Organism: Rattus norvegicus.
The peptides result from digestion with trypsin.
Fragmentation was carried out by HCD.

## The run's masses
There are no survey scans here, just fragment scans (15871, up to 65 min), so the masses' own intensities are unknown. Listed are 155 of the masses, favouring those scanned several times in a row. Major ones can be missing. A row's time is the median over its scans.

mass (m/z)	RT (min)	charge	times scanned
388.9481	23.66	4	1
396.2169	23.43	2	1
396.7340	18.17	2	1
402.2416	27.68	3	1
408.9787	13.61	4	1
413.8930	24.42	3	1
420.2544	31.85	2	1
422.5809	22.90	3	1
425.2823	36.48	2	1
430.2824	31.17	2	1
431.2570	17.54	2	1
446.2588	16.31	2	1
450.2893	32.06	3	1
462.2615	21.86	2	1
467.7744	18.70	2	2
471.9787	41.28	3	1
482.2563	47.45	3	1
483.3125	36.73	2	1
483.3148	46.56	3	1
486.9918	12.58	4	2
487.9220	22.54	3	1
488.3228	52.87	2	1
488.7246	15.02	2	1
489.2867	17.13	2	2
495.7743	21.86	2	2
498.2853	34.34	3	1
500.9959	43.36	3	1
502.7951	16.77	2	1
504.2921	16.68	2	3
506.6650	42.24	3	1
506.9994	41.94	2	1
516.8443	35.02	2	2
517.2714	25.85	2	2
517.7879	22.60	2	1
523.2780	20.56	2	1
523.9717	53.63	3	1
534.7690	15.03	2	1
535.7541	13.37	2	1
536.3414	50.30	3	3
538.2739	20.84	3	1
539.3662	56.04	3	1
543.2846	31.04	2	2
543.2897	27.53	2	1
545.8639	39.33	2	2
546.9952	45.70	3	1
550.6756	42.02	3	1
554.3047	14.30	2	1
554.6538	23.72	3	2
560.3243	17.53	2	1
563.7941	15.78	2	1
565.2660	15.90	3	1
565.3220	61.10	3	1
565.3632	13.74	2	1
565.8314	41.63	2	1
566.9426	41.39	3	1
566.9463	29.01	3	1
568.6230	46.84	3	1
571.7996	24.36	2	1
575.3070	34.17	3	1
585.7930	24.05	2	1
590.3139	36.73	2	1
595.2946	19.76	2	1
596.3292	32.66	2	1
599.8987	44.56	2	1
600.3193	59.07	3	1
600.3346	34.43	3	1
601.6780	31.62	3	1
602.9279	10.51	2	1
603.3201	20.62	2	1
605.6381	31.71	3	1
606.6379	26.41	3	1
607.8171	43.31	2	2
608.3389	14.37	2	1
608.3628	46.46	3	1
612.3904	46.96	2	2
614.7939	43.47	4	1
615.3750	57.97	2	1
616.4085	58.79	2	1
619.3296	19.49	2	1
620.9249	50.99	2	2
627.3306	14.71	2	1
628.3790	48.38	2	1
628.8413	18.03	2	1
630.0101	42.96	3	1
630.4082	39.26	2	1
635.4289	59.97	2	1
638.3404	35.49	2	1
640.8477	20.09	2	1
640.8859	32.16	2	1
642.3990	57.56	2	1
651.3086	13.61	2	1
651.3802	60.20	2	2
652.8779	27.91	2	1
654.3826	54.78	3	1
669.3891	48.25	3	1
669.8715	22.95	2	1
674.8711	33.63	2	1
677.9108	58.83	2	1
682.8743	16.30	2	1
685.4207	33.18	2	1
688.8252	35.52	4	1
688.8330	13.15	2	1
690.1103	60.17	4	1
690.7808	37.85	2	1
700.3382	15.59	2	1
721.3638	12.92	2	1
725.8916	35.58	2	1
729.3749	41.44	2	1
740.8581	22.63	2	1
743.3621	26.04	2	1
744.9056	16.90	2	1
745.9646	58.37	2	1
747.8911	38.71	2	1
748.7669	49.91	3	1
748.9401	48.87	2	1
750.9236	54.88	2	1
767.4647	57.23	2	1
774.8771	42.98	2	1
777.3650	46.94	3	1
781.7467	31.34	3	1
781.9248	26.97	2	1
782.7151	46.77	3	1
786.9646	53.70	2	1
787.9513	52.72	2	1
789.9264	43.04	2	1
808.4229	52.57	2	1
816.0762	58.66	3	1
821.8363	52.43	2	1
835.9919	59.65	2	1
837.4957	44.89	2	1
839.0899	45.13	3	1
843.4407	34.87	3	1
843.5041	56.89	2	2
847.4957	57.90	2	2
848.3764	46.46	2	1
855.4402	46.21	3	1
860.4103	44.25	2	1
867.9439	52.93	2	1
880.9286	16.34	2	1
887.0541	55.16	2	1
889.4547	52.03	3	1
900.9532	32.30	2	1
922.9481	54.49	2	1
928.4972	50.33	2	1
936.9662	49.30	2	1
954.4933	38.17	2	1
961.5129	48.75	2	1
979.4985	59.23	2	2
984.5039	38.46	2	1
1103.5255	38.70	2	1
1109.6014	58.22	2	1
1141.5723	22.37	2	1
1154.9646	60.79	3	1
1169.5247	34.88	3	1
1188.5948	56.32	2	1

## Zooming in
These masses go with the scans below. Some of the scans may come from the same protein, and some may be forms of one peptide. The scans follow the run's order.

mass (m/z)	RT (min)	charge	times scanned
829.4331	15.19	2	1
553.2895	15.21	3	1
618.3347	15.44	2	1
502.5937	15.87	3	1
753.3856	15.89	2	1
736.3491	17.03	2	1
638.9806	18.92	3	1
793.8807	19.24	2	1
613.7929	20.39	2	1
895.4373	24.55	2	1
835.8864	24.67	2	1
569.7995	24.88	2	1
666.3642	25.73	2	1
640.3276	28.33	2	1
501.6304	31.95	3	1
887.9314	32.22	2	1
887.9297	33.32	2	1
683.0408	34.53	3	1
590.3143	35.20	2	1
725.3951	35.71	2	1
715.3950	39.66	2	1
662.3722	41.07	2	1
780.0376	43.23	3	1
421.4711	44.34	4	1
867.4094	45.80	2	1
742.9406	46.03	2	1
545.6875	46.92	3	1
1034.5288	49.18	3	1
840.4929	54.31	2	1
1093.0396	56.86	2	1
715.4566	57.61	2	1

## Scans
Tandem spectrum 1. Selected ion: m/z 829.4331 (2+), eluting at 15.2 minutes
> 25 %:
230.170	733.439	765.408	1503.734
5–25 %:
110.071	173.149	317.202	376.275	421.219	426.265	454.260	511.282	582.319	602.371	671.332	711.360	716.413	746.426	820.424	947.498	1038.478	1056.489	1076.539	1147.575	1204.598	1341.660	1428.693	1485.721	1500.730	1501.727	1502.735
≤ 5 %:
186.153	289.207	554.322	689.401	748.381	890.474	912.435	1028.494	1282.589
Fragment ions: y1 at 376.275 | y3 at 602.371 | y4 at 689.401 | y5 at 746.426 | y7 at 890.474 | y8 at 947.498 | y9 at 1076.539 | y10 at 1147.575 | y11 at 1204.598 | y12 at 1341.660 | y12^2 at 671.332 | b1 at 317.202 | b2 at 454.260 | b3 at 511.282 | b4 at 582.319 | b5 at 711.360 | b8 at 912.435 | b10 at 1056.489 | b12 at 1282.589 | b10-H2O at 1038.478 | a1 at 289.207 | a2 at 426.265 | a4 at 554.322 | a10 at 1028.494 | precursor-H2O^2 at 820.424 | Imm-H at 110.071 | tag ion at 230.170
Candidate sequences:
1) (tmt)-SHGAEGGSGSPEK(tmt), very high, 99%

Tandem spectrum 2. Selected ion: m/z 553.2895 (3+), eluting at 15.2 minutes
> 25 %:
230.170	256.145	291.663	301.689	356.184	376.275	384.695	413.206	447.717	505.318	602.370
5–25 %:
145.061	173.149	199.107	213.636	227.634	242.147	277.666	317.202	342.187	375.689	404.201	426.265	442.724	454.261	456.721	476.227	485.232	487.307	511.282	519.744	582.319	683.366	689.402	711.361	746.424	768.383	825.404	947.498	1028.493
Same neutral mass as scan 1, in a different charge state and at about the same time. Recurring here: that scan's b3, b4, b5, y1, y3, y4, y5 and y8.
Fragment ions: y1 at 376.275 | y2 at 505.318 | y3 at 602.370 | y3^2 at 301.689 | y4 at 689.402 | y5 at 746.424 | y8 at 947.498 | b1 at 317.202 | b2 at 454.261 | b2^2 at 227.634 | b3 at 511.282 | b3^2 at 256.145 | b4 at 582.319 | b4^2 at 291.663 | b5 at 711.361 | b5^2 at 356.184 | b6 at 768.383 | b6^2 at 384.695 | b7 at 825.404 | b7^2 at 413.206 | b8^2 at 456.721 | b9^2 at 485.232 | y2-H2O at 487.307 | b6-H2O^2 at 375.689 | b7-H2O^2 at 404.201 | b8-H2O^2 at 447.717 | b9-H2O^2 at 476.227 | b10-H2O^2 at 519.744 | a2 at 426.265 | a5 at 683.366 | int. GS at 145.061 | tag ion at 230.170
Candidate sequences:
1) (tmt)-SHGAEGGSGSPEK(tmt), very high, 99%

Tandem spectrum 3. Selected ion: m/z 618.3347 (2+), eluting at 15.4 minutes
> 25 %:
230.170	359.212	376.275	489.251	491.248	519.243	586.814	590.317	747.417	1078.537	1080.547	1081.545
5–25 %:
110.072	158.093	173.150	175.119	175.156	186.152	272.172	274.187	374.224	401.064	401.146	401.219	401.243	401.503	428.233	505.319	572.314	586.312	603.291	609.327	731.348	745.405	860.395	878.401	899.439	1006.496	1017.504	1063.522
Fragment ions: y1 at 376.275 | y2 at 505.319 | y4 at 747.417 | b2 at 374.224 | b3 at 489.251 | b4 at 603.291 | b5 at 731.348 | b6 at 860.395 | precursor-H2O^2 at 609.327 | tag ion at 230.170
Candidate sequences:
1) (tmt)-GSDNQEK(tmt), very high, 98%

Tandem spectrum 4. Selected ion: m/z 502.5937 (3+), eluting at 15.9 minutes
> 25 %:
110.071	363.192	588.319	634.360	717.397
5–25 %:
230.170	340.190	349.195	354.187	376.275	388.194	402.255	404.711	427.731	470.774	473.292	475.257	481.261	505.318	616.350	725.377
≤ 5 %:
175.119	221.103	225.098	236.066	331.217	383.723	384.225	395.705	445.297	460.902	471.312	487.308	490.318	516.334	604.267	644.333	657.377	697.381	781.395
Fragment ions: y1 at 376.275 | y2 at 505.318 | y3 at 634.360 | y4 at 781.395 | b1 at 331.217 | b2 at 402.255 | b3 at 473.292 | b4 at 588.319 | b5 at 725.377 | b5^2 at 363.192 | y2-H2O at 487.308 | y3-H2O at 616.350 | y4-CH4SO at 717.397 | b5-H2O^2 at 354.187 | a3 at 445.297 | a5 at 697.381 | precursor-CH4SO^3 at 481.261 | Imm-H at 110.071 | tag ion at 230.170
Candidate sequences:
1) (tmt)-TAADHM(ox)EEK(tmt), very high, 99%

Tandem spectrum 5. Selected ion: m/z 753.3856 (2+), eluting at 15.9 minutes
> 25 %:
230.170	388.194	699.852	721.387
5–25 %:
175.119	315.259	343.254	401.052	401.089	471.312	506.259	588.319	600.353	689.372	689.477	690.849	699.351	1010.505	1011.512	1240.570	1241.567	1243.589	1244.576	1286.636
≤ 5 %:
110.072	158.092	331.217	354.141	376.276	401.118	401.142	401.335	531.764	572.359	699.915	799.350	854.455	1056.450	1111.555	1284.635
Same neutral mass as scan 4, at another charge and at about the same time. Recurring here: scan 4's b1, b4 and y1.
Fragment ions: y1 at 376.276 | b1 at 331.217 | b4 at 588.319 | y5-CH4SO at 854.455 | y8-CH4SO at 1111.555 | precursor-CH4SO^2 at 721.387 | Imm-H at 110.072 | tag ion at 230.170
Candidate sequences:
1) (tmt)-TAADHM(ox)EEK(tmt), high, 90%

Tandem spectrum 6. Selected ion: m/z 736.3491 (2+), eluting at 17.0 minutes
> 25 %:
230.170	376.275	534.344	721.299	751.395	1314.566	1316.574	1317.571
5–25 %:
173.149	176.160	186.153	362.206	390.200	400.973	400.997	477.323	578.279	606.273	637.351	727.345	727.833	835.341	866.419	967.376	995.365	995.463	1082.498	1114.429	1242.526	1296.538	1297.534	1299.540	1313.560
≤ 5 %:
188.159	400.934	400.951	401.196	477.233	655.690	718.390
Fragment ions: y1 at 376.275 | y2 at 477.323 | y3 at 637.351 | y4 at 751.395 | y5 at 866.419 | y6 at 995.463 | y7 at 1082.498 | b1 at 390.200 | b2 at 477.233 | b3 at 606.273 | b4 at 721.299 | b5 at 835.341 | b6 at 995.365 | a1 at 362.206 | a3 at 578.279 | a6 at 967.376 | precursor-H2O^2 at 727.345 | precursor-NH3^2 at 727.833 | tag ion at 230.170
Candidate sequences:
1) (tmt)-C(cam)SEDNC(cam)TK(tmt), very high, 99%

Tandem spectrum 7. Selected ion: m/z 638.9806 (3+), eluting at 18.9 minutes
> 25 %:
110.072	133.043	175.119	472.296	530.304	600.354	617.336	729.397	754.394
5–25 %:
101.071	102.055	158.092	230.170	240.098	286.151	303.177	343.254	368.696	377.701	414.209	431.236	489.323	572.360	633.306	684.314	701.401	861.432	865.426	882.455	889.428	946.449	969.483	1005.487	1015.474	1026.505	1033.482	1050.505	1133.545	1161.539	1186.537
Fragment ions: y1 at 175.119 | y2 at 303.177 | y3 at 431.236 | y4 at 530.304 | y5 at 617.336 | y6 at 754.394 | y6^2 at 377.701 | y7 at 882.455 | y8 at 969.483 | y9 at 1026.505 | y10 at 1186.537 | b1 at 343.254 | b2 at 472.296 | b3 at 600.354 | b4 at 729.397 | b5 at 889.428 | b6 at 946.449 | b7 at 1033.482 | b8 at 1161.539 | y1-NH3 at 158.092 | y2-NH3 at 286.151 | y3-NH3 at 414.209 | y6-H2O^2 at 368.696 | y7-NH3 at 865.426 | b7-H2O at 1015.474 | b10-H2O^2 at 684.314 | a3 at 572.360 | a4 at 701.401 | a5 at 861.432 | a7 at 1005.487 | a8 at 1133.545 | precursor-NH3^3 at 633.306 | Imm-Q at 101.071 | Imm-E at 102.055 | Imm-H at 110.072 | Imm-C(cam) at 133.043 | tag ion at 230.170
Candidate sequences:
1) (tmt)-LEQEC(cam)GSQHSVQQR, very high, 99%

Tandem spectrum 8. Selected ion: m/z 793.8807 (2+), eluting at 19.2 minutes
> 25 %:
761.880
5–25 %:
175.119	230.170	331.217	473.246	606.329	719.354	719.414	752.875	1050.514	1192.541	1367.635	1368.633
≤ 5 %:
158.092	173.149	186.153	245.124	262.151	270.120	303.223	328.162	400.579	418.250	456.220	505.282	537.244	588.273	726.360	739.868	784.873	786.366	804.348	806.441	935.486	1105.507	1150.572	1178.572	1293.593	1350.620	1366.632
Fragment ions: y1 at 175.119 | y2 at 262.151 | y4 at 537.244 | b1 at 331.217 | b2 at 418.250 | b3 at 505.282 | b4 at 606.329 | b5 at 719.414 | b6 at 806.441 | b7 at 935.486 | b8 at 1050.514 | b9 at 1178.572 | y1-NH3 at 158.092 | y2-NH3 at 245.124 | y4-CH4SO at 473.246 | y5-CH4SO at 588.273 | y7-CH4SO at 804.348 | y10-CH4SO at 1105.507 | y11-CH4SO at 1192.541 | a1 at 303.223 | a9 at 1150.572 | precursor-CH4SO^2 at 761.880 | precursor-H2O^2 at 784.873 | tag ion at 230.170
Candidate sequences:
1) (tmt)-TSSTLSEDQM(ox)SR, very high, 99%

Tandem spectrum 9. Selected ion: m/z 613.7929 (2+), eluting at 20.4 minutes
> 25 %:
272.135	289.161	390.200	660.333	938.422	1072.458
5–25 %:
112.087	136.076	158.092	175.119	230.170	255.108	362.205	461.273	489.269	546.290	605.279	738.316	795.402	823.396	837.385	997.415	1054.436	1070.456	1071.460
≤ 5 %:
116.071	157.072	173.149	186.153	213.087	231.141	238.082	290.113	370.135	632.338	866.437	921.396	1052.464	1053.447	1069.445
Fragment ions: y1 at 175.119 | y2 at 289.161 | y6 at 738.316 | y7 at 837.385 | b1 at 390.200 | b2 at 489.269 | b3 at 546.290 | b4 at 660.333 | b5 at 823.396 | b6 at 938.422 | b7 at 1052.464 | y1-NH3 at 158.092 | y2-NH3 at 272.135 | b6-NH3 at 921.396 | a1 at 362.205 | a2 at 461.273 | a4 at 632.338 | a5 at 795.402 | precursor-NH3^2 at 605.279 | Imm-R-NH3 at 112.087 | Imm-Y at 136.076 | tag ion at 230.170
Candidate sequences:
1) (tmt)-C(cam)VGNYDNR, very high, 99%

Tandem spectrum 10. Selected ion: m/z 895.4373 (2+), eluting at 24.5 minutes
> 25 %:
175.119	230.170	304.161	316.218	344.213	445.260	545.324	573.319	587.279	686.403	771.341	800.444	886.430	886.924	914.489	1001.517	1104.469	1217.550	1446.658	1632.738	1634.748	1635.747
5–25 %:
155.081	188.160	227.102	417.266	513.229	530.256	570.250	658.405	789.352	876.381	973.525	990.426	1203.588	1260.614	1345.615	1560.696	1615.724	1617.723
Fragment ions: y1 at 175.119 | y2 at 304.161 | y4 at 530.256 | y5 at 587.279 | y6 at 789.352 | y7 at 876.381 | y8 at 990.426 | y9 at 1104.469 | y10 at 1217.550 | y11 at 1345.615 | y12 at 1446.658 | b1 at 344.213 | b2 at 445.260 | b3 at 573.319 | b4 at 686.403 | b5 at 800.444 | b6 at 914.489 | b7 at 1001.517 | b8 at 1203.588 | b9 at 1260.614 | y4-NH3 at 513.229 | y5-NH3 at 570.250 | y6-H2O at 771.341 | a1 at 316.218 | a2 at 417.266 | a3 at 545.324 | a4 at 658.405 | a7 at 973.525 | precursor-H2O^2 at 886.430 | precursor-NH3^2 at 886.924 | int. GP at 155.081 | int. PE at 227.102 | tag ion at 230.170
Candidate sequences:
1) (tmt)-NTQINNSW(ox)GPEER, high, 90%

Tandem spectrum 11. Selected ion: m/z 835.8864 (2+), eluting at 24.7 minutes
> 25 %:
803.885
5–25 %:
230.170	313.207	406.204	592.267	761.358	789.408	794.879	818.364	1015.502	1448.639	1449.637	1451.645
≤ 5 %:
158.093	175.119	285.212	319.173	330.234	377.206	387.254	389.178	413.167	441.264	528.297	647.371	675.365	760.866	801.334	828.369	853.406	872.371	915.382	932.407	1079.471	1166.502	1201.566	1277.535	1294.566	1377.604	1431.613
Fragment ions: y1 at 175.119 | y3 at 319.173 | y4 at 406.204 | y6 at 592.267 | y8 at 818.364 | y9 at 932.407 | y10 at 1079.471 | y11 at 1166.502 | y12 at 1294.566 | b1 at 377.206 | b5 at 853.406 | y1-NH3 at 158.093 | y4-NH3 at 389.178 | y8-NH3 at 801.334 | y9-NH3 at 915.382 | y12-NH3 at 1277.535 | b2-CH4SO at 441.264 | b3-CH4SO at 528.297 | b4-CH4SO at 675.365 | b5-CH4SO at 789.408 | b7-CH4SO at 1015.502 | b9-CH4SO at 1201.566 | precursor-CH4SO^2 at 803.885 | int. PEGE at 413.167 | tag ion at 230.170
Candidate sequences:
1) (tmt)-M(ox)QSFNPEGESSGR, very high, 99%

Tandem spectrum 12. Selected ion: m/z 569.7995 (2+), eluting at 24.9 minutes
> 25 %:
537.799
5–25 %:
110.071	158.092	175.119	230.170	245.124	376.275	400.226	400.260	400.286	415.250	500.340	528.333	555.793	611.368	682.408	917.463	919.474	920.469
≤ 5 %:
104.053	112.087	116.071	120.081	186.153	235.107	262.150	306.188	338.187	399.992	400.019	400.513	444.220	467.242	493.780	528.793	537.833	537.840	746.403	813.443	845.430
Fragment ions: y1 at 175.119 | y2 at 262.150 | b2 at 415.250 | b3 at 528.333 | b5 at 746.403 | y1-NH3 at 158.092 | y2-NH3 at 245.124 | b4-CH4SO at 611.368 | b5-CH4SO at 682.408 | b6-CH4SO at 813.443 | a3 at 500.340 | precursor-CH4SO^2 at 537.799 | Imm-M at 104.053 | Imm-R-NH3 at 112.087 | tag ion at 230.170
Candidate sequences:
1) (tmt)-GQIM(ox)AMSR, high, 85%

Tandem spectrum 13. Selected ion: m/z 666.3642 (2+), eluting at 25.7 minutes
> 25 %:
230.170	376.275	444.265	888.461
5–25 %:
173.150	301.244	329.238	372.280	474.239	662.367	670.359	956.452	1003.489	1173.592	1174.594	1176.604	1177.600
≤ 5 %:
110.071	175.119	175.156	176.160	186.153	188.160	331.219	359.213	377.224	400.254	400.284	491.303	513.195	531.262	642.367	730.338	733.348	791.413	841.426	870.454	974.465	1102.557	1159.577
Fragment ions: y1 at 376.275 | y2 at 491.303 | y4 at 662.367 | y5 at 791.413 | y6 at 888.461 | y7 at 1003.489 | b1 at 329.238 | b2 at 444.265 | b4 at 670.359 | b6 at 841.426 | b7 at 956.452 | y6-H2O at 870.454 | a1 at 301.244 | a4 at 642.367 | int. PEGND at 513.195 | tag ion at 230.170
Candidate sequences:
1) (tmt)-VDPEGNDK(tmt), very high, 99%

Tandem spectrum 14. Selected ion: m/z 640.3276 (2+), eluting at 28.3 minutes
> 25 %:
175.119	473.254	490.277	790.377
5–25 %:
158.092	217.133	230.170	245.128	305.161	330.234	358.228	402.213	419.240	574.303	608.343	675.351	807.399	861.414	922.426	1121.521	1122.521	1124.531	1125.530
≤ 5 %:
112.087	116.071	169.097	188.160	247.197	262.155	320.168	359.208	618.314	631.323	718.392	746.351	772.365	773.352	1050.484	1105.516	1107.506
Fragment ions: y1 at 175.119 | y3 at 419.240 | y4 at 490.277 | y7 at 807.399 | y8 at 922.426 | b1 at 358.228 | b2 at 473.254 | b3 at 574.303 | b4 at 675.351 | b5 at 790.377 | b6 at 861.414 | y1-NH3 at 158.092 | y2-NH3 at 305.161 | y3-NH3 at 402.213 | b5-H2O at 772.365 | b5-NH3 at 773.352 | a1 at 330.234 | precursor-H2O^2 at 631.323 | int. AP at 169.097 | int. PF-CO at 217.133 | int. PF at 245.128 | Imm-R-NH3 at 112.087 | tag ion at 230.170
Candidate sequences:
1) (tmt)-QDTTDAPFR, very high, 99%

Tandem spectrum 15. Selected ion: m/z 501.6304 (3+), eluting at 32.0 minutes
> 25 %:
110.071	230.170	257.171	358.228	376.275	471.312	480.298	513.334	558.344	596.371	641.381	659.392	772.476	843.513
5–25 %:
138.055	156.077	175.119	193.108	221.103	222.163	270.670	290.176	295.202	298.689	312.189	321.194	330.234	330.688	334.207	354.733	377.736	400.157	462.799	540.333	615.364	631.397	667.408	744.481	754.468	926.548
Fragment ions: y1 at 376.275 | y2 at 513.334 | y2^2 at 257.171 | y3^2 at 330.688 | b1 at 358.228 | b2 at 471.312 | b3 at 558.344 | b4 at 659.392 | b5 at 772.476 | b6 at 843.513 | y3-CH4SO at 596.371 | y3-CH4SO^2 at 298.689 | y4-CH4SO at 667.408 | b3-H2O at 540.333 | b4-H2O at 641.381 | b5-H2O at 754.468 | b7-CH4SO at 926.548 | a1 at 330.234 | a4 at 631.397 | a5 at 744.481 | precursor-CH4SO^3 at 480.298 | Imm-H at 110.071 | tag ion at 230.170
Candidate sequences:
1) (tmt)-QISTLAM(ox)HK(tmt), very high, 99%

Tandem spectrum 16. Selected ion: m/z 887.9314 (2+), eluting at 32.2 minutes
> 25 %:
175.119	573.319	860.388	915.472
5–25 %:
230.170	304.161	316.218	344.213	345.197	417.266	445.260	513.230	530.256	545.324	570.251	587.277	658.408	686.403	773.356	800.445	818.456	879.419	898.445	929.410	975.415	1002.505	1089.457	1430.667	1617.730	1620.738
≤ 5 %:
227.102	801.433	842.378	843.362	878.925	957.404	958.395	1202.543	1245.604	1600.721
Relative to scan 10, this peptide measures about 15.01 Da lighter. The peaks in common include scan 10's b2, b3, b4, b5, y1, y2, y4 and y5. Moved by the same mass: that scan's b9 to 1245.604, y8 to 975.415, y9 to 1089.457, y10 to 1202.543.
Fragment ions: y1 at 175.119 | y2 at 304.161 | y4 at 530.256 | y5 at 587.277 | y6 at 773.356 | y7 at 860.388 | y8 at 975.415 | y9 at 1089.457 | y10 at 1202.543 | b1 at 344.213 | b2 at 445.260 | b3 at 573.319 | b4 at 686.403 | b5 at 800.445 | b6 at 915.472 | b7 at 1002.505 | b9 at 1245.604 | y4-NH3 at 513.230 | y5-NH3 at 570.251 | y7-H2O at 842.378 | y7-NH3 at 843.362 | y8-H2O at 957.404 | y8-NH3 at 958.395 | b6-NH3 at 898.445 | a1 at 316.218 | a2 at 417.266 | a3 at 545.324 | a4 at 658.408 | precursor-H2O^2 at 878.925 | precursor-NH3^2 at 879.419 | int. PE at 227.102 | tag ion at 230.170
Candidate sequences:
1) (tmt)-NTQINN(deam)SWGPEER, very high, 99%

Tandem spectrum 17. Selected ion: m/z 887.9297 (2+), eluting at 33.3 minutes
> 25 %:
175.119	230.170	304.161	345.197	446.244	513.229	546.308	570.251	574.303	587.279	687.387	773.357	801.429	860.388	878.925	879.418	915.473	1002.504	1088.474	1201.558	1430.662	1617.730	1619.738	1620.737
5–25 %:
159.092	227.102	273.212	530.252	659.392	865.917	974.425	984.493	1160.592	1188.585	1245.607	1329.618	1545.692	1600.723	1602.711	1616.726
The same precursor as scan 16. A modification may sit on another residue here, which would move the fragments between the two sites. Recurring here: that scan's b7, b9, y1, y2, y4, y5, y6 and y7.
Fragment ions: y1 at 175.119 | y2 at 304.161 | y4 at 530.252 | y5 at 587.279 | y6 at 773.357 | y7 at 860.388 | y8 at 974.425 | y9 at 1088.474 | y10 at 1201.558 | y11 at 1329.618 | y12 at 1430.662 | b1 at 345.197 | b2 at 446.244 | b3 at 574.303 | b4 at 687.387 | b5 at 801.429 | b6 at 915.473 | b7 at 1002.504 | b8 at 1188.585 | b9 at 1245.607 | y4-NH3 at 513.229 | y5-NH3 at 570.251 | b7-H2O at 984.493 | a3 at 546.308 | a4 at 659.392 | a8 at 1160.592 | precursor-H2O^2 at 878.925 | precursor-NH3^2 at 879.418 | int. PE at 227.102 | Imm-W at 159.092 | tag ion at 230.170
Candidate sequences:
1) (tmt)-N(deam)TQINNSWGPEER, very high, 99%

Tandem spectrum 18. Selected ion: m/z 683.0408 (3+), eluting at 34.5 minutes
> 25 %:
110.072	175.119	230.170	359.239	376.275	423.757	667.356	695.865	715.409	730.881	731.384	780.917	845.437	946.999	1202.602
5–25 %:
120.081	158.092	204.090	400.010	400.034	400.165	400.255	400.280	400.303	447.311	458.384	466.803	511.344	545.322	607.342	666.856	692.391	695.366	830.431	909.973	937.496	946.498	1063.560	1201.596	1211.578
Fragment ions: y1 at 175.119 | y3 at 359.239 | y7 at 715.409 | y8 at 830.431 | y11 at 1201.596 | b4^2 at 423.757 | b8^2 at 666.856 | b9^2 at 695.366 | b10^2 at 730.881 | y1-NH3 at 158.092 | tag ion at 230.170 | b10^2 isotope at 731.384
Candidate sequences:
1) (tmt)-GK(tmt)SDIEEN(deam)GAVEIAR, very high, 98%

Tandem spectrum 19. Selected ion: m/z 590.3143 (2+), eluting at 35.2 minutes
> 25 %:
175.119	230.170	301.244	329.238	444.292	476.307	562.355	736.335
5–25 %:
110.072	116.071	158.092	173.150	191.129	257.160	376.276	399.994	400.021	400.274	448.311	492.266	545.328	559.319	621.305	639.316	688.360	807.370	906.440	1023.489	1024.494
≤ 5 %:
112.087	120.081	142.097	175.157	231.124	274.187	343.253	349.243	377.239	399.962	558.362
Fragment ions: y1 at 175.119 | y2 at 274.187 | y4 at 444.292 | y5 at 559.319 | y6 at 688.360 | b1 at 377.239 | b2 at 492.266 | b3 at 621.305 | b4 at 736.335 | b5 at 807.370 | b6 at 906.440 | y1-NH3 at 158.092 | y2-NH3 at 257.160 | a1 at 349.243 | Imm-R-NH3 at 112.087 | Imm-F at 120.081 | tag ion at 230.170
Candidate sequences:
1) (tmt)-FDEN(deam)AVVR, very high, 99%

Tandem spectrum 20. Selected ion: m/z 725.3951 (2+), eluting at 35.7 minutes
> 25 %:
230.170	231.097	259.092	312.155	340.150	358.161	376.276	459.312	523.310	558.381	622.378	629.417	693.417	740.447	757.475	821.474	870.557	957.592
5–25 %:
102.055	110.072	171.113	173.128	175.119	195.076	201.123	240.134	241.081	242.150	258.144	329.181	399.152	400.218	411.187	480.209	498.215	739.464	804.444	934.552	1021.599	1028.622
Fragment ions: y1 at 376.276 | y2 at 523.310 | y3 at 622.378 | y4 at 693.417 | y5 at 821.474 | y6 at 934.552 | y7 at 1021.599 | b2 at 259.092 | b3 at 358.161 | y2-CH4SO at 459.312 | y3-CH4SO at 558.381 | y4-CH4SO at 629.417 | y5-CH4SO at 757.475 | y5-NH3 at 804.444 | y6-CH4SO at 870.557 | y7-CH4SO at 957.592 | y8-CH4SO at 1028.622 | b2-H2O at 241.081 | b3-H2O at 340.150 | b4-H2O at 411.187 | b5-H2O at 498.215 | a1 at 102.055 | a2 at 231.097 | int. VA at 171.113 | int. SL-CO at 173.128 | int. SL at 201.123 | int. VAS-H2O at 240.134 | int. LQ at 242.150 | int. VAS at 258.144 | int. SLQ at 329.181 | int. ASLQ at 400.218 | tag ion at 230.170
Candidate sequences:
1) EEVASLQAVM(ox)K(tmt), very high, 99%

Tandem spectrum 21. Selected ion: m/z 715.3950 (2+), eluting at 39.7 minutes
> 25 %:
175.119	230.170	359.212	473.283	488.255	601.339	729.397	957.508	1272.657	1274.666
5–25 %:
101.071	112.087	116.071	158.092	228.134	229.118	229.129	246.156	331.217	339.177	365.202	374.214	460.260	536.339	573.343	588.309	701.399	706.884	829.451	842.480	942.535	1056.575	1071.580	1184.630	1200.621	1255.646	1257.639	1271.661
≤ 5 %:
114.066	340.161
Fragment ions: y1 at 175.119 | y2 at 246.156 | y3 at 374.214 | y4 at 473.283 | y5 at 588.309 | y6 at 701.399 | y7 at 829.451 | y8 at 942.535 | y9 at 1071.580 | b1 at 359.212 | b2 at 488.255 | b3 at 601.339 | b4 at 729.397 | b5 at 842.480 | b6 at 957.508 | b7 at 1056.575 | b8 at 1184.630 | y1-NH3 at 158.092 | y2-NH3 at 229.129 | a1 at 331.217 | a2 at 460.260 | a3 at 573.343 | precursor-NH3^2 at 706.884 | int. VQ at 228.134 | int. LD at 229.118 | Imm-Q at 101.071 | Imm-R-NH3 at 112.087 | tag ion at 230.170
Candidate sequences:
1) (tmt)-EEIQLDVQAR, very high, 99%

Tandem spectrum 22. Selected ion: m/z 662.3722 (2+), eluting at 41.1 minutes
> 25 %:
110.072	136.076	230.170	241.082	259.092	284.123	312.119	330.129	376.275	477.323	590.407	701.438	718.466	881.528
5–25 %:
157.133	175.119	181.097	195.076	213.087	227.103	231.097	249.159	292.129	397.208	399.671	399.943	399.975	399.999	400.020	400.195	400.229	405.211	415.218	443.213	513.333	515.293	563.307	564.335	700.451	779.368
Fragment ions: y1 at 376.275 | y2 at 477.323 | y3 at 590.407 | y4 at 718.466 | y5 at 881.528 | b2 at 259.092 | b3 at 330.129 | b4 at 443.213 | y4-H2O at 700.451 | y4-NH3 at 701.438 | b2-H2O at 241.082 | b3-H2O at 312.119 | a2 at 231.097 | a4 at 415.218 | int. YQ at 292.129 | int. IYQ at 405.211 | Imm-Y at 136.076 | tag ion at 230.170
Candidate sequences:
1) EEAIYQLTK(tmt), very high, 99%

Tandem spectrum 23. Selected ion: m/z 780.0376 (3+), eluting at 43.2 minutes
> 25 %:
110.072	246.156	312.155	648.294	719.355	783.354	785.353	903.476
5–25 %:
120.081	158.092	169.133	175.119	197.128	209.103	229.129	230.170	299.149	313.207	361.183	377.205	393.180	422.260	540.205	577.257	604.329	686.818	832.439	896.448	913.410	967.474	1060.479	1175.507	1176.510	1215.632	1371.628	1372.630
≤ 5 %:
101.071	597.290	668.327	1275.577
Fragment ions: y1 at 175.119 | y2 at 246.156 | y3 at 361.183 | y5 at 577.257 | y6 at 648.294 | y7 at 785.353 | y7^2 at 393.180 | y8 at 913.410 | y9 at 1060.479 | y10 at 1175.507 | y12 at 1371.628 | b1 at 377.205 | b3 at 597.290 | b4 at 668.327 | b5 at 783.354 | b7 at 967.474 | y1-NH3 at 158.092 | y2-NH3 at 229.129 | b4-CH4SO at 604.329 | b5-CH4SO at 719.355 | b6-CH4SO at 832.439 | b7-CH4SO at 903.476 | int. PV-CO at 169.133 | int. PV at 197.128 | int. HA at 209.103 | int. PVD at 312.155 | Imm-Q at 101.071 | Imm-H at 110.072 | Imm-F at 120.081 | tag ion at 230.170 | y10 isotope at 1176.510
Candidate sequences:
1) (tmt)-M(ox)YGADLAPVDFQHASEDAR, very high, 99%

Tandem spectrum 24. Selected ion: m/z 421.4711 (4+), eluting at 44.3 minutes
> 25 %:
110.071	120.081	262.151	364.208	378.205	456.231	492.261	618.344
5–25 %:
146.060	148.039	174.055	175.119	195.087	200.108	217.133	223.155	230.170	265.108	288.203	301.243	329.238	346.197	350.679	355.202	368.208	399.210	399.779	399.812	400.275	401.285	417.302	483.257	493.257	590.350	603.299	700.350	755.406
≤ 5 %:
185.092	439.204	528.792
Fragment ions: y1 at 175.119 | y2 at 262.151 | y3 at 399.210 | y3^2 at 200.108 | y4 at 456.231 | y5 at 603.299 | y6 at 700.350 | y6^2 at 350.679 | b1 at 329.238 | b2 at 400.275 | b3 at 618.344 | b4 at 755.406 | b4^2 at 378.205 | b6^2 at 492.261 | y4-NH3 at 439.204 | b6-H2O^2 at 483.257 | a1 at 301.243 | a3 at 590.350 | int. GH at 195.087 | Imm-H at 110.071 | Imm-F at 120.081 | tag ion at 230.170
Candidate sequences:
1) (tmt)-VAW(diox)HIDPFGHSR, high, 90%

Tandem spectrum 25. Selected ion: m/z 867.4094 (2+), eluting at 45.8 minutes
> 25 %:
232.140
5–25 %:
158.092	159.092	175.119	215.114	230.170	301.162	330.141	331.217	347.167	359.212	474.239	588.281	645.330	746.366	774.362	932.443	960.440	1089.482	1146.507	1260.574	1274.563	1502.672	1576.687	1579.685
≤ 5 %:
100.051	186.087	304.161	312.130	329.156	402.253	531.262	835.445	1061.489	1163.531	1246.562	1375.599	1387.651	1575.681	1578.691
Fragment ions: y1 at 175.119 | y2 at 232.140 | y3 at 347.167 | y6 at 645.330 | y11 at 1260.574 | y12 at 1375.599 | b1 at 359.212 | b2 at 474.239 | b3 at 531.262 | b4 at 588.281 | b5 at 774.362 | b6 at 960.440 | b7 at 1089.482 | b8 at 1146.507 | b9 at 1274.563 | b10 at 1387.651 | b11 at 1502.672 | y1-NH3 at 158.092 | y2-NH3 at 215.114 | y3-H2O at 329.156 | y3-NH3 at 330.141 | a1 at 331.217 | a5 at 746.366 | a6 at 932.443 | a7 at 1061.489 | a9 at 1246.562 | int. GQ at 186.087 | Imm-W at 159.092 | tag ion at 230.170
Candidate sequences:
1) (tmt)-EDGGWWEGQIN(deam)GR, very high, 99%

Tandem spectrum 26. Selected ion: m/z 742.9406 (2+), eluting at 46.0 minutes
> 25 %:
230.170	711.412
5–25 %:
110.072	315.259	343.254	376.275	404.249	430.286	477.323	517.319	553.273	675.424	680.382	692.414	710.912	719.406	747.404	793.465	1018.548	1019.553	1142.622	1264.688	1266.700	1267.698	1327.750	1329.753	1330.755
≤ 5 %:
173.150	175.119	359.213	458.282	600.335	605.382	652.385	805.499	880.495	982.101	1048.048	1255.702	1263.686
Fragment ions: y1 at 376.275 | y2 at 477.323 | y3 at 605.382 | y4 at 692.414 | y5 at 805.499 | y8 at 1142.622 | b1 at 343.254 | b2 at 430.286 | b3 at 517.319 | b4 at 680.382 | b5 at 793.465 | b6 at 880.495 | a1 at 315.259 | a4 at 652.385 | tag ion at 230.170
Candidate sequences:
1) (tmt)-LSSYLSQTK(tmt), very high, 99%

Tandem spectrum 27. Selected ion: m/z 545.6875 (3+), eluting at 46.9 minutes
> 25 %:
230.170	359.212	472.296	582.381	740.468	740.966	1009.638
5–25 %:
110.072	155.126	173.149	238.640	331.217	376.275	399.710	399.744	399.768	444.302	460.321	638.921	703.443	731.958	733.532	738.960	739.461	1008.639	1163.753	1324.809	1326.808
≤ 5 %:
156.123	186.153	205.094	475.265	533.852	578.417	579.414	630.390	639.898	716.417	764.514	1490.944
Fragment ions: y1 at 376.275 | y2 at 733.532 | y4^2 at 460.321 | y5^2 at 533.852 | y6 at 1163.753 | y6^2 at 582.381 | y7^2 at 638.921 | b1 at 359.212 | b2 at 472.296 | b4 at 716.417 | b7^2 at 630.390 | a1 at 331.217 | a2 at 444.302 | tag ion at 230.170
Candidate sequences:
1) (tmt)-EIPFSVK(tmt)K(tmt), very high, 99%

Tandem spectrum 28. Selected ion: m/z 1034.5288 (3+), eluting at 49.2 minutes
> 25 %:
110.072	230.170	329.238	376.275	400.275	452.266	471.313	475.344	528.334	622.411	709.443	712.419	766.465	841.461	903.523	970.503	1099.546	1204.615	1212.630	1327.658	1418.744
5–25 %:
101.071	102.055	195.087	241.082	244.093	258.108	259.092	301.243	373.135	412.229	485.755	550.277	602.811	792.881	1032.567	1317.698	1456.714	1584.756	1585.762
Fragment ions: y1 at 376.275 | y2 at 475.344 | y3 at 622.411 | y4 at 709.443 | y5 at 766.465 | y6 at 903.523 | y6^2 at 452.266 | y7 at 1032.567 | y9 at 1204.615 | y9^2 at 602.811 | y10 at 1317.698 | y11 at 1418.744 | b1 at 329.238 | b2 at 400.275 | b3 at 471.313 | b4 at 528.334 | b6 at 712.419 | b7 at 841.461 | b8 at 970.503 | b9 at 1099.546 | b10 at 1212.630 | b11 at 1327.658 | b13 at 1584.756 | a1 at 301.243 | int. HG at 195.087 | int. EE-H2O at 241.082 | int. DQ at 244.093 | int. QE at 258.108 | int. EE at 259.092 | int. DQE at 373.135 | Imm-Q at 101.071 | Imm-E at 102.055 | Imm-H at 110.072 | tag ion at 230.170 | b13 isotope at 1585.762
Candidate sequences:
1) (tmt)-VAAGPSEEELDQEVTIGDEHGSFVK(tmt), very high, 99%

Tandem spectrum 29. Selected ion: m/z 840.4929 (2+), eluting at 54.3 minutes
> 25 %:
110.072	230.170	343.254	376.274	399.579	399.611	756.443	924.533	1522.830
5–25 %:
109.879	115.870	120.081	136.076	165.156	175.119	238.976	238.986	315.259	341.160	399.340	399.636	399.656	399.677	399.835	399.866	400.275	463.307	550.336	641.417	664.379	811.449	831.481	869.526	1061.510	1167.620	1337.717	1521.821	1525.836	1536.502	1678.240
Fragment ions: y1 at 376.274 | y2 at 463.307 | y3 at 550.336 | y4 at 664.379 | y5 at 811.449 | y6 at 924.533 | y8 at 1167.620 | y10 at 1337.717 | b1 at 343.254 | b2 at 400.275 | b4 at 641.417 | b5 at 756.443 | b6 at 869.526 | a1 at 315.259 | precursor-H2O^2 at 831.481 | Imm-F at 120.081 | tag ion at 230.170
Candidate sequences:
1) (tmt)-LGLQDLFNSSK(tmt), very high, 99%

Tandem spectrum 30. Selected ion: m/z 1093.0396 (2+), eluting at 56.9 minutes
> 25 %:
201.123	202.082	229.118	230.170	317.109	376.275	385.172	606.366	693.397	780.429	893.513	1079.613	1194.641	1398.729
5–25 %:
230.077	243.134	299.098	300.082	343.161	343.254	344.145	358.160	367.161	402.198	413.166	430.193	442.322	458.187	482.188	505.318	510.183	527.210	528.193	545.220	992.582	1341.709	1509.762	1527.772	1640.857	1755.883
Fragment ions: y1 at 376.275 | y2 at 505.318 | y3 at 606.366 | y4 at 693.397 | y5 at 780.429 | y6 at 893.513 | y7 at 992.582 | y8 at 1079.613 | y9 at 1194.641 | y10 at 1341.709 | y11 at 1398.729 | y12 at 1527.772 | y13 at 1640.857 | y14 at 1755.883 | b2 at 202.082 | b3 at 317.109 | b4 at 430.193 | b5 at 545.220 | y12-H2O at 1509.762 | b3-H2O at 299.098 | b3-NH3 at 300.082 | b4-NH3 at 413.166 | b5-H2O at 527.210 | b5-NH3 at 528.193 | a4 at 402.198 | int. IS at 201.123 | int. DI at 229.118 | int. ND at 230.077 | int. LE at 243.134 | int. NDI at 343.161 | int. DID at 344.145 | int. DLE at 358.160 | int. NDID at 458.187 | tag ion at 230.170
Candidate sequences:
1) SNDIDLEGFDSVISSTEK(tmt), very high, 99%

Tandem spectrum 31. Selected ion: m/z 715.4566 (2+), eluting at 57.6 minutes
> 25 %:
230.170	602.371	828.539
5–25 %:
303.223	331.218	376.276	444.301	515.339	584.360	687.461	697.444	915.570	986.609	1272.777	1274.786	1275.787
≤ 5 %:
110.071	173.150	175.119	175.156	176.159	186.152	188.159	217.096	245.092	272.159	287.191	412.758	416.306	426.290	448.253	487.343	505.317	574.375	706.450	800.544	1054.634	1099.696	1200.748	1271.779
Fragment ions: y1 at 376.276 | y2 at 505.317 | y6 at 915.570 | y7 at 986.609 | y8 at 1099.696 | b1 at 331.218 | b2 at 444.301 | b3 at 515.339 | b4 at 602.371 | b6 at 828.539 | b8 at 1054.634 | b2-H2O at 426.290 | b4-H2O at 584.360 | b5-H2O at 697.444 | a1 at 303.223 | a2 at 416.306 | a3 at 487.343 | a4 at 574.375 | a6 at 800.544 | precursor-H2O^2 at 706.450 | int. LAS at 272.159 | tag ion at 230.170
Candidate sequences:
1) (tmt)-TLASLLPEK(tmt), very high, 99%

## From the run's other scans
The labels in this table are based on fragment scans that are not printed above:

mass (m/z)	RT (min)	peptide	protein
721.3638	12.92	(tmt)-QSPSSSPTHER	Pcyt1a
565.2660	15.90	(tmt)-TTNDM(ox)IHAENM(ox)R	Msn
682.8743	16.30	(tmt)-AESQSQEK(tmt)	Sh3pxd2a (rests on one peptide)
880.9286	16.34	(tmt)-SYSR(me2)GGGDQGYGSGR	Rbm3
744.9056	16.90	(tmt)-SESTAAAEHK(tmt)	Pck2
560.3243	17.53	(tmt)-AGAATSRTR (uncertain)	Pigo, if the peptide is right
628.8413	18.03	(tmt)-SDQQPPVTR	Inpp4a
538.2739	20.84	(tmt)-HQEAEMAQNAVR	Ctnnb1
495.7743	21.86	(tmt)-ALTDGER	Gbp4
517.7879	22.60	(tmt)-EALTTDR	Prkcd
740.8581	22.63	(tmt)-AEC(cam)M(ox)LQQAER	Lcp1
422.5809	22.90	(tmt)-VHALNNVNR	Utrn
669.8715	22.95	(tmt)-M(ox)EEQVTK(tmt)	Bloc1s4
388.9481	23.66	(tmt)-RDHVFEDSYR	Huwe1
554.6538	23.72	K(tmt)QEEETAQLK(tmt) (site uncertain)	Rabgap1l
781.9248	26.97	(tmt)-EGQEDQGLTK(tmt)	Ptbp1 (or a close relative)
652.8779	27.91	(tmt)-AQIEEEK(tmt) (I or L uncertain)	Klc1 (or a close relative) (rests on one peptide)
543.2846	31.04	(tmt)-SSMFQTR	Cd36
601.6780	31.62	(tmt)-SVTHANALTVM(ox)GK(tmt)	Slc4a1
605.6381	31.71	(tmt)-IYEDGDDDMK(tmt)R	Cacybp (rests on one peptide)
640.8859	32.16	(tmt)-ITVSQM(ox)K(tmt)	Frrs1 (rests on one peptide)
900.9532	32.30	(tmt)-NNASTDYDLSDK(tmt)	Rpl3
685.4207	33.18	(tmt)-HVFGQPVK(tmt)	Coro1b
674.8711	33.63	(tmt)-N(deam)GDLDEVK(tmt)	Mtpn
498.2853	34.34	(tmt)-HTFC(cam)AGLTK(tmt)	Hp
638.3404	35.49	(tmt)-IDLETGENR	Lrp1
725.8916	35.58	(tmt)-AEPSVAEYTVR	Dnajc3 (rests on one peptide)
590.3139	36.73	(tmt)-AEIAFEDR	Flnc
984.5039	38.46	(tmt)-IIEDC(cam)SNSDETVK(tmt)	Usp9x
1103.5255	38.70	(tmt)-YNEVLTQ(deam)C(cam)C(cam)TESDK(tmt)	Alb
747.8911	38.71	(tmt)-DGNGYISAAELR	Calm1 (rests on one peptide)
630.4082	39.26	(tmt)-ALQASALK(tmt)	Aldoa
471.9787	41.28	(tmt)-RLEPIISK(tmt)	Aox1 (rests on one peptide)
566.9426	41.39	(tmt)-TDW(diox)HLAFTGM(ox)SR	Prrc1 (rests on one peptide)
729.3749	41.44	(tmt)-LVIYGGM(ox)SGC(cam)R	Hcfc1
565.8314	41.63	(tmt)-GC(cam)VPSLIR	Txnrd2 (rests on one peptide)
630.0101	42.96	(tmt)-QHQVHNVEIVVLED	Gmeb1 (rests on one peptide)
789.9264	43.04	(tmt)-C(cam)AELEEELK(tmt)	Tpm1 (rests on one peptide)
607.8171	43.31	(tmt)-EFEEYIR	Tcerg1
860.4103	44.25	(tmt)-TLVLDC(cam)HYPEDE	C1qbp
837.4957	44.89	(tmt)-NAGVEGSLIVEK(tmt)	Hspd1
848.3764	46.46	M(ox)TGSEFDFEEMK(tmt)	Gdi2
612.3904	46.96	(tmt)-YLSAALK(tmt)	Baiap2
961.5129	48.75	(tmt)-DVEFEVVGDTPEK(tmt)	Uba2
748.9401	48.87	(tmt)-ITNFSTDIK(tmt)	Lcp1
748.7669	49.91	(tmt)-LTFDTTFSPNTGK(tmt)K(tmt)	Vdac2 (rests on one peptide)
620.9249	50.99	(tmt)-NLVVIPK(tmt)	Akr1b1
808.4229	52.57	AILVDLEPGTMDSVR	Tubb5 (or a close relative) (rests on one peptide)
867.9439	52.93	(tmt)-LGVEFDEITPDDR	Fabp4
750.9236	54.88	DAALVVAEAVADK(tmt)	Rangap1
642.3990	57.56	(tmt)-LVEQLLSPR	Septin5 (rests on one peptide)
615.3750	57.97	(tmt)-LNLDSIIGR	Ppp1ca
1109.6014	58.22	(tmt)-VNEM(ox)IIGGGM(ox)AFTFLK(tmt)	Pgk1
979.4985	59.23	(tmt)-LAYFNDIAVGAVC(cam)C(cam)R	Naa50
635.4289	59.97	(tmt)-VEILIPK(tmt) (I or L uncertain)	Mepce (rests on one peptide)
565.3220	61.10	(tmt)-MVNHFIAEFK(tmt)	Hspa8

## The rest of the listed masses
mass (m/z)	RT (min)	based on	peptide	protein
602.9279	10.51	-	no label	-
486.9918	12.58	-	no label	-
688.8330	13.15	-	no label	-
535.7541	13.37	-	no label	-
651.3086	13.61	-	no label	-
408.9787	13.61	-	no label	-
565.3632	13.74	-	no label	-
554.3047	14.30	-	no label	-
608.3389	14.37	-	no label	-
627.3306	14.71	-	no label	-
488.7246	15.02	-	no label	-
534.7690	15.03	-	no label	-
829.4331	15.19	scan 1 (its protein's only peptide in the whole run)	(tmt)-SHGAEGGSGSPEK(tmt)	Mindy1 (rests on one peptide)
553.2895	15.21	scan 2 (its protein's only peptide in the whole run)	(tmt)-SHGAEGGSGSPEK(tmt)	Mindy1 (rests on one peptide)
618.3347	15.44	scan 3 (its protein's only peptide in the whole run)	(tmt)-GSDNQEK(tmt)	Polr3f (rests on one peptide)
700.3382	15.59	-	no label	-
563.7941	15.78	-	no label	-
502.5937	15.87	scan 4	(tmt)-TAADHM(ox)EEK(tmt)	Rabep1
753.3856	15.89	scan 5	(tmt)-TAADHM(ox)EEK(tmt)	Rabep1
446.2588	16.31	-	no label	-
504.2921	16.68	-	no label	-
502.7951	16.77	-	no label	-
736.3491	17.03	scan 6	(tmt)-C(cam)SEDNC(cam)TK(tmt)	Znf143
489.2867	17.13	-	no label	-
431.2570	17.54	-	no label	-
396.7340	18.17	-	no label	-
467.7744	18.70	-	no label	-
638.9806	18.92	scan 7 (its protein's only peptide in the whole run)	(tmt)-LEQEC(cam)GSQHSVQQR	Pald1 (rests on one peptide)
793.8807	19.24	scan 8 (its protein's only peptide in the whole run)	(tmt)-TSSTLSEDQM(ox)SR	Pik3c3 (rests on one peptide)
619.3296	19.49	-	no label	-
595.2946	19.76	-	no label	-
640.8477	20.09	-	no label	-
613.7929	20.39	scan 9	(tmt)-C(cam)VGNYDNR	Prkar2b
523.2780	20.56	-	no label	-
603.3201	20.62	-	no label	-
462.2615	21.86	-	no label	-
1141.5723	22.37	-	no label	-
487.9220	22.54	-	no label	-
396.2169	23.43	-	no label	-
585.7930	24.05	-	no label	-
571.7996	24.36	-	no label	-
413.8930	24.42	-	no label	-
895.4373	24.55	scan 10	(tmt)-NTQINNSW(ox)GPEER	Lgals5 (or a close relative)
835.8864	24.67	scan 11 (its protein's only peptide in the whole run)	(tmt)-M(ox)QSFNPEGESSGR	Polr2m (rests on one peptide)
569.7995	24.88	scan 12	(tmt)-GQIM(ox)AMSR	C4
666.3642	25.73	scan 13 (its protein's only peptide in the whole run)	(tmt)-VDPEGNDK(tmt)	Gtf3c6 (rests on one peptide)
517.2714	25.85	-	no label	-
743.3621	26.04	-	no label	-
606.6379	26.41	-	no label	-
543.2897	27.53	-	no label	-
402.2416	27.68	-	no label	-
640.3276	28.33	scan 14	(tmt)-QDTTDAPFR	Serpinb1a
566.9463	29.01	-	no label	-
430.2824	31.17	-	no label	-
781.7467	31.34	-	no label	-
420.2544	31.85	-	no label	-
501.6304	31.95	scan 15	(tmt)-QISTLAM(ox)HK(tmt)	Znf143
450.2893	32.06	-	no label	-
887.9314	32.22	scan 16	(tmt)-NTQINN(deam)SWGPEER	Lgals5 (or a close relative)
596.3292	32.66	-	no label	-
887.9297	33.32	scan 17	(tmt)-N(deam)TQINNSWGPEER	Lgals5 (or a close relative)
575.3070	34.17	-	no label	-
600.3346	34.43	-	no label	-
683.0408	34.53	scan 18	(tmt)-GK(tmt)SDIEEN(deam)GAVEIAR	Prkar2b
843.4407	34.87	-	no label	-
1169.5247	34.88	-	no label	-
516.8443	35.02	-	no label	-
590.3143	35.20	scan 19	(tmt)-FDEN(deam)AVVR	Lgals5
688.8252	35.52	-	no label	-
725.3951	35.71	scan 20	EEVASLQAVM(ox)K(tmt)	Rabep1
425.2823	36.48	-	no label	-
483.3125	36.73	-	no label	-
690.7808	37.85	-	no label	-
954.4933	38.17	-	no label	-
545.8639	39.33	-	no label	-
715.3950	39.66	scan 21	(tmt)-EEIQLDVQAR	C4
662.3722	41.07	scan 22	EEAIYQLTK(tmt)	Macf1
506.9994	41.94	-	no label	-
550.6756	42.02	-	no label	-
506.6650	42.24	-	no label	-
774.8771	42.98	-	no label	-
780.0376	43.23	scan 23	(tmt)-M(ox)YGADLAPVDFQHASEDAR	Serpinb1a
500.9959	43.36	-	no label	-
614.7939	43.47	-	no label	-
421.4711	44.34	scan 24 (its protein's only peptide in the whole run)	(tmt)-VAW(diox)HIDPFGHSR	Man2b1 (rests on one peptide)
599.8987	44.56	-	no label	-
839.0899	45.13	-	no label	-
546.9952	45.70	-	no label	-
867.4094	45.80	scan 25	(tmt)-EDGGWWEGQIN(deam)GR	Sh3kbp1
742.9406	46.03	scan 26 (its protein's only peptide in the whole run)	(tmt)-LSSYLSQTK(tmt)	C9 (rests on one peptide)
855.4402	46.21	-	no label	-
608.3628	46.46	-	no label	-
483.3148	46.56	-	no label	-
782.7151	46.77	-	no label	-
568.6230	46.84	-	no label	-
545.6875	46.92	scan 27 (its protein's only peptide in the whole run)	(tmt)-EIPFSVK(tmt)K(tmt)	Zmynd8 (rests on one peptide)
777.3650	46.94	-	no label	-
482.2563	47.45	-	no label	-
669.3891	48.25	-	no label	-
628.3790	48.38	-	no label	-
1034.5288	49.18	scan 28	(tmt)-VAAGPSEEELDQEVTIGDEHGSFVK(tmt)	Macf1
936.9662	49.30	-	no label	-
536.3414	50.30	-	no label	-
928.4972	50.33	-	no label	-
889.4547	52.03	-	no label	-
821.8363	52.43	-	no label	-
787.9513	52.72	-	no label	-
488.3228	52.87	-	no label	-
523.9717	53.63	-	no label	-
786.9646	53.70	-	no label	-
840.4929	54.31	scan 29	(tmt)-LGLQDLFNSSK(tmt)	Serpinb1a
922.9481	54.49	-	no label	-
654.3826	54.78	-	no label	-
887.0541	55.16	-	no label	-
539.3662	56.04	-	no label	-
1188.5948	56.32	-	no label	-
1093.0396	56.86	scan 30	SNDIDLEGFDSVISSTEK(tmt)	Sh3kbp1
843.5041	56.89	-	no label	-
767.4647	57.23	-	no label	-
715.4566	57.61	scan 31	(tmt)-TLASLLPEK(tmt)	Macf1
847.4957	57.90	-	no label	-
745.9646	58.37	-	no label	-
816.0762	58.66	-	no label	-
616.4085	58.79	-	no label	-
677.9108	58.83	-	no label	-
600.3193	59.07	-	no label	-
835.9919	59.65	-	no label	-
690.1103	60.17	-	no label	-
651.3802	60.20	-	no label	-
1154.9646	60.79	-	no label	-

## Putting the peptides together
- Scans 4, 5 and 20: 2 peptides of Rab GTPase-binding effector protein 1 (Rabep1, O35550). These scans cover residues 112-122 and 693-701 of its 862 residues.
- Scans 6 and 15: 2 peptides of Zinc finger protein 143 (Znf143, Q5XIU2). These scans cover residues 299-306 and 428-436 of its 638 residues.
- Scans 9 and 18: 2 peptides of cAMP-dependent protein kinase type II-beta regulatory subunit (Prkar2b, P12369). These scans cover residues 209-216 and 327-341 of its 416 residues.
- Scans 10, 16, 17 and 19: 2 peptides of Galectin-5 (Lgals5, P47967). These scans cover residues 62-82 of its 145 residues. 1 of the peptides could also come from a close relative.
- Scans 12 and 21: 2 peptides of Complement C4 (C4, P08649). These scans cover residues 258-267 and 511-518 of its 1737 residues.
- Scans 14, 23 and 29: 3 peptides of Leukocyte elastase inhibitor A (Serpinb1a, Q4G075). These scans cover residues 111-129, 178-186 and 291-301 of its 379 residues.
- Scans 22, 28 and 31: 3 peptides of Microtubule-actin crosslinking factor 1 (Macf1, A0A8I6AAP8). These scans cover residues 2471-2479, 2946-2970 and 3217-3225 of its 7446 residues.
- Scans 25 and 30: 2 peptides of SH3 domain-containing kinase-binding protein 1 (Sh3kbp1, Q925Q9). These scans cover residues 32-44 and 502-519 of its 709 residues.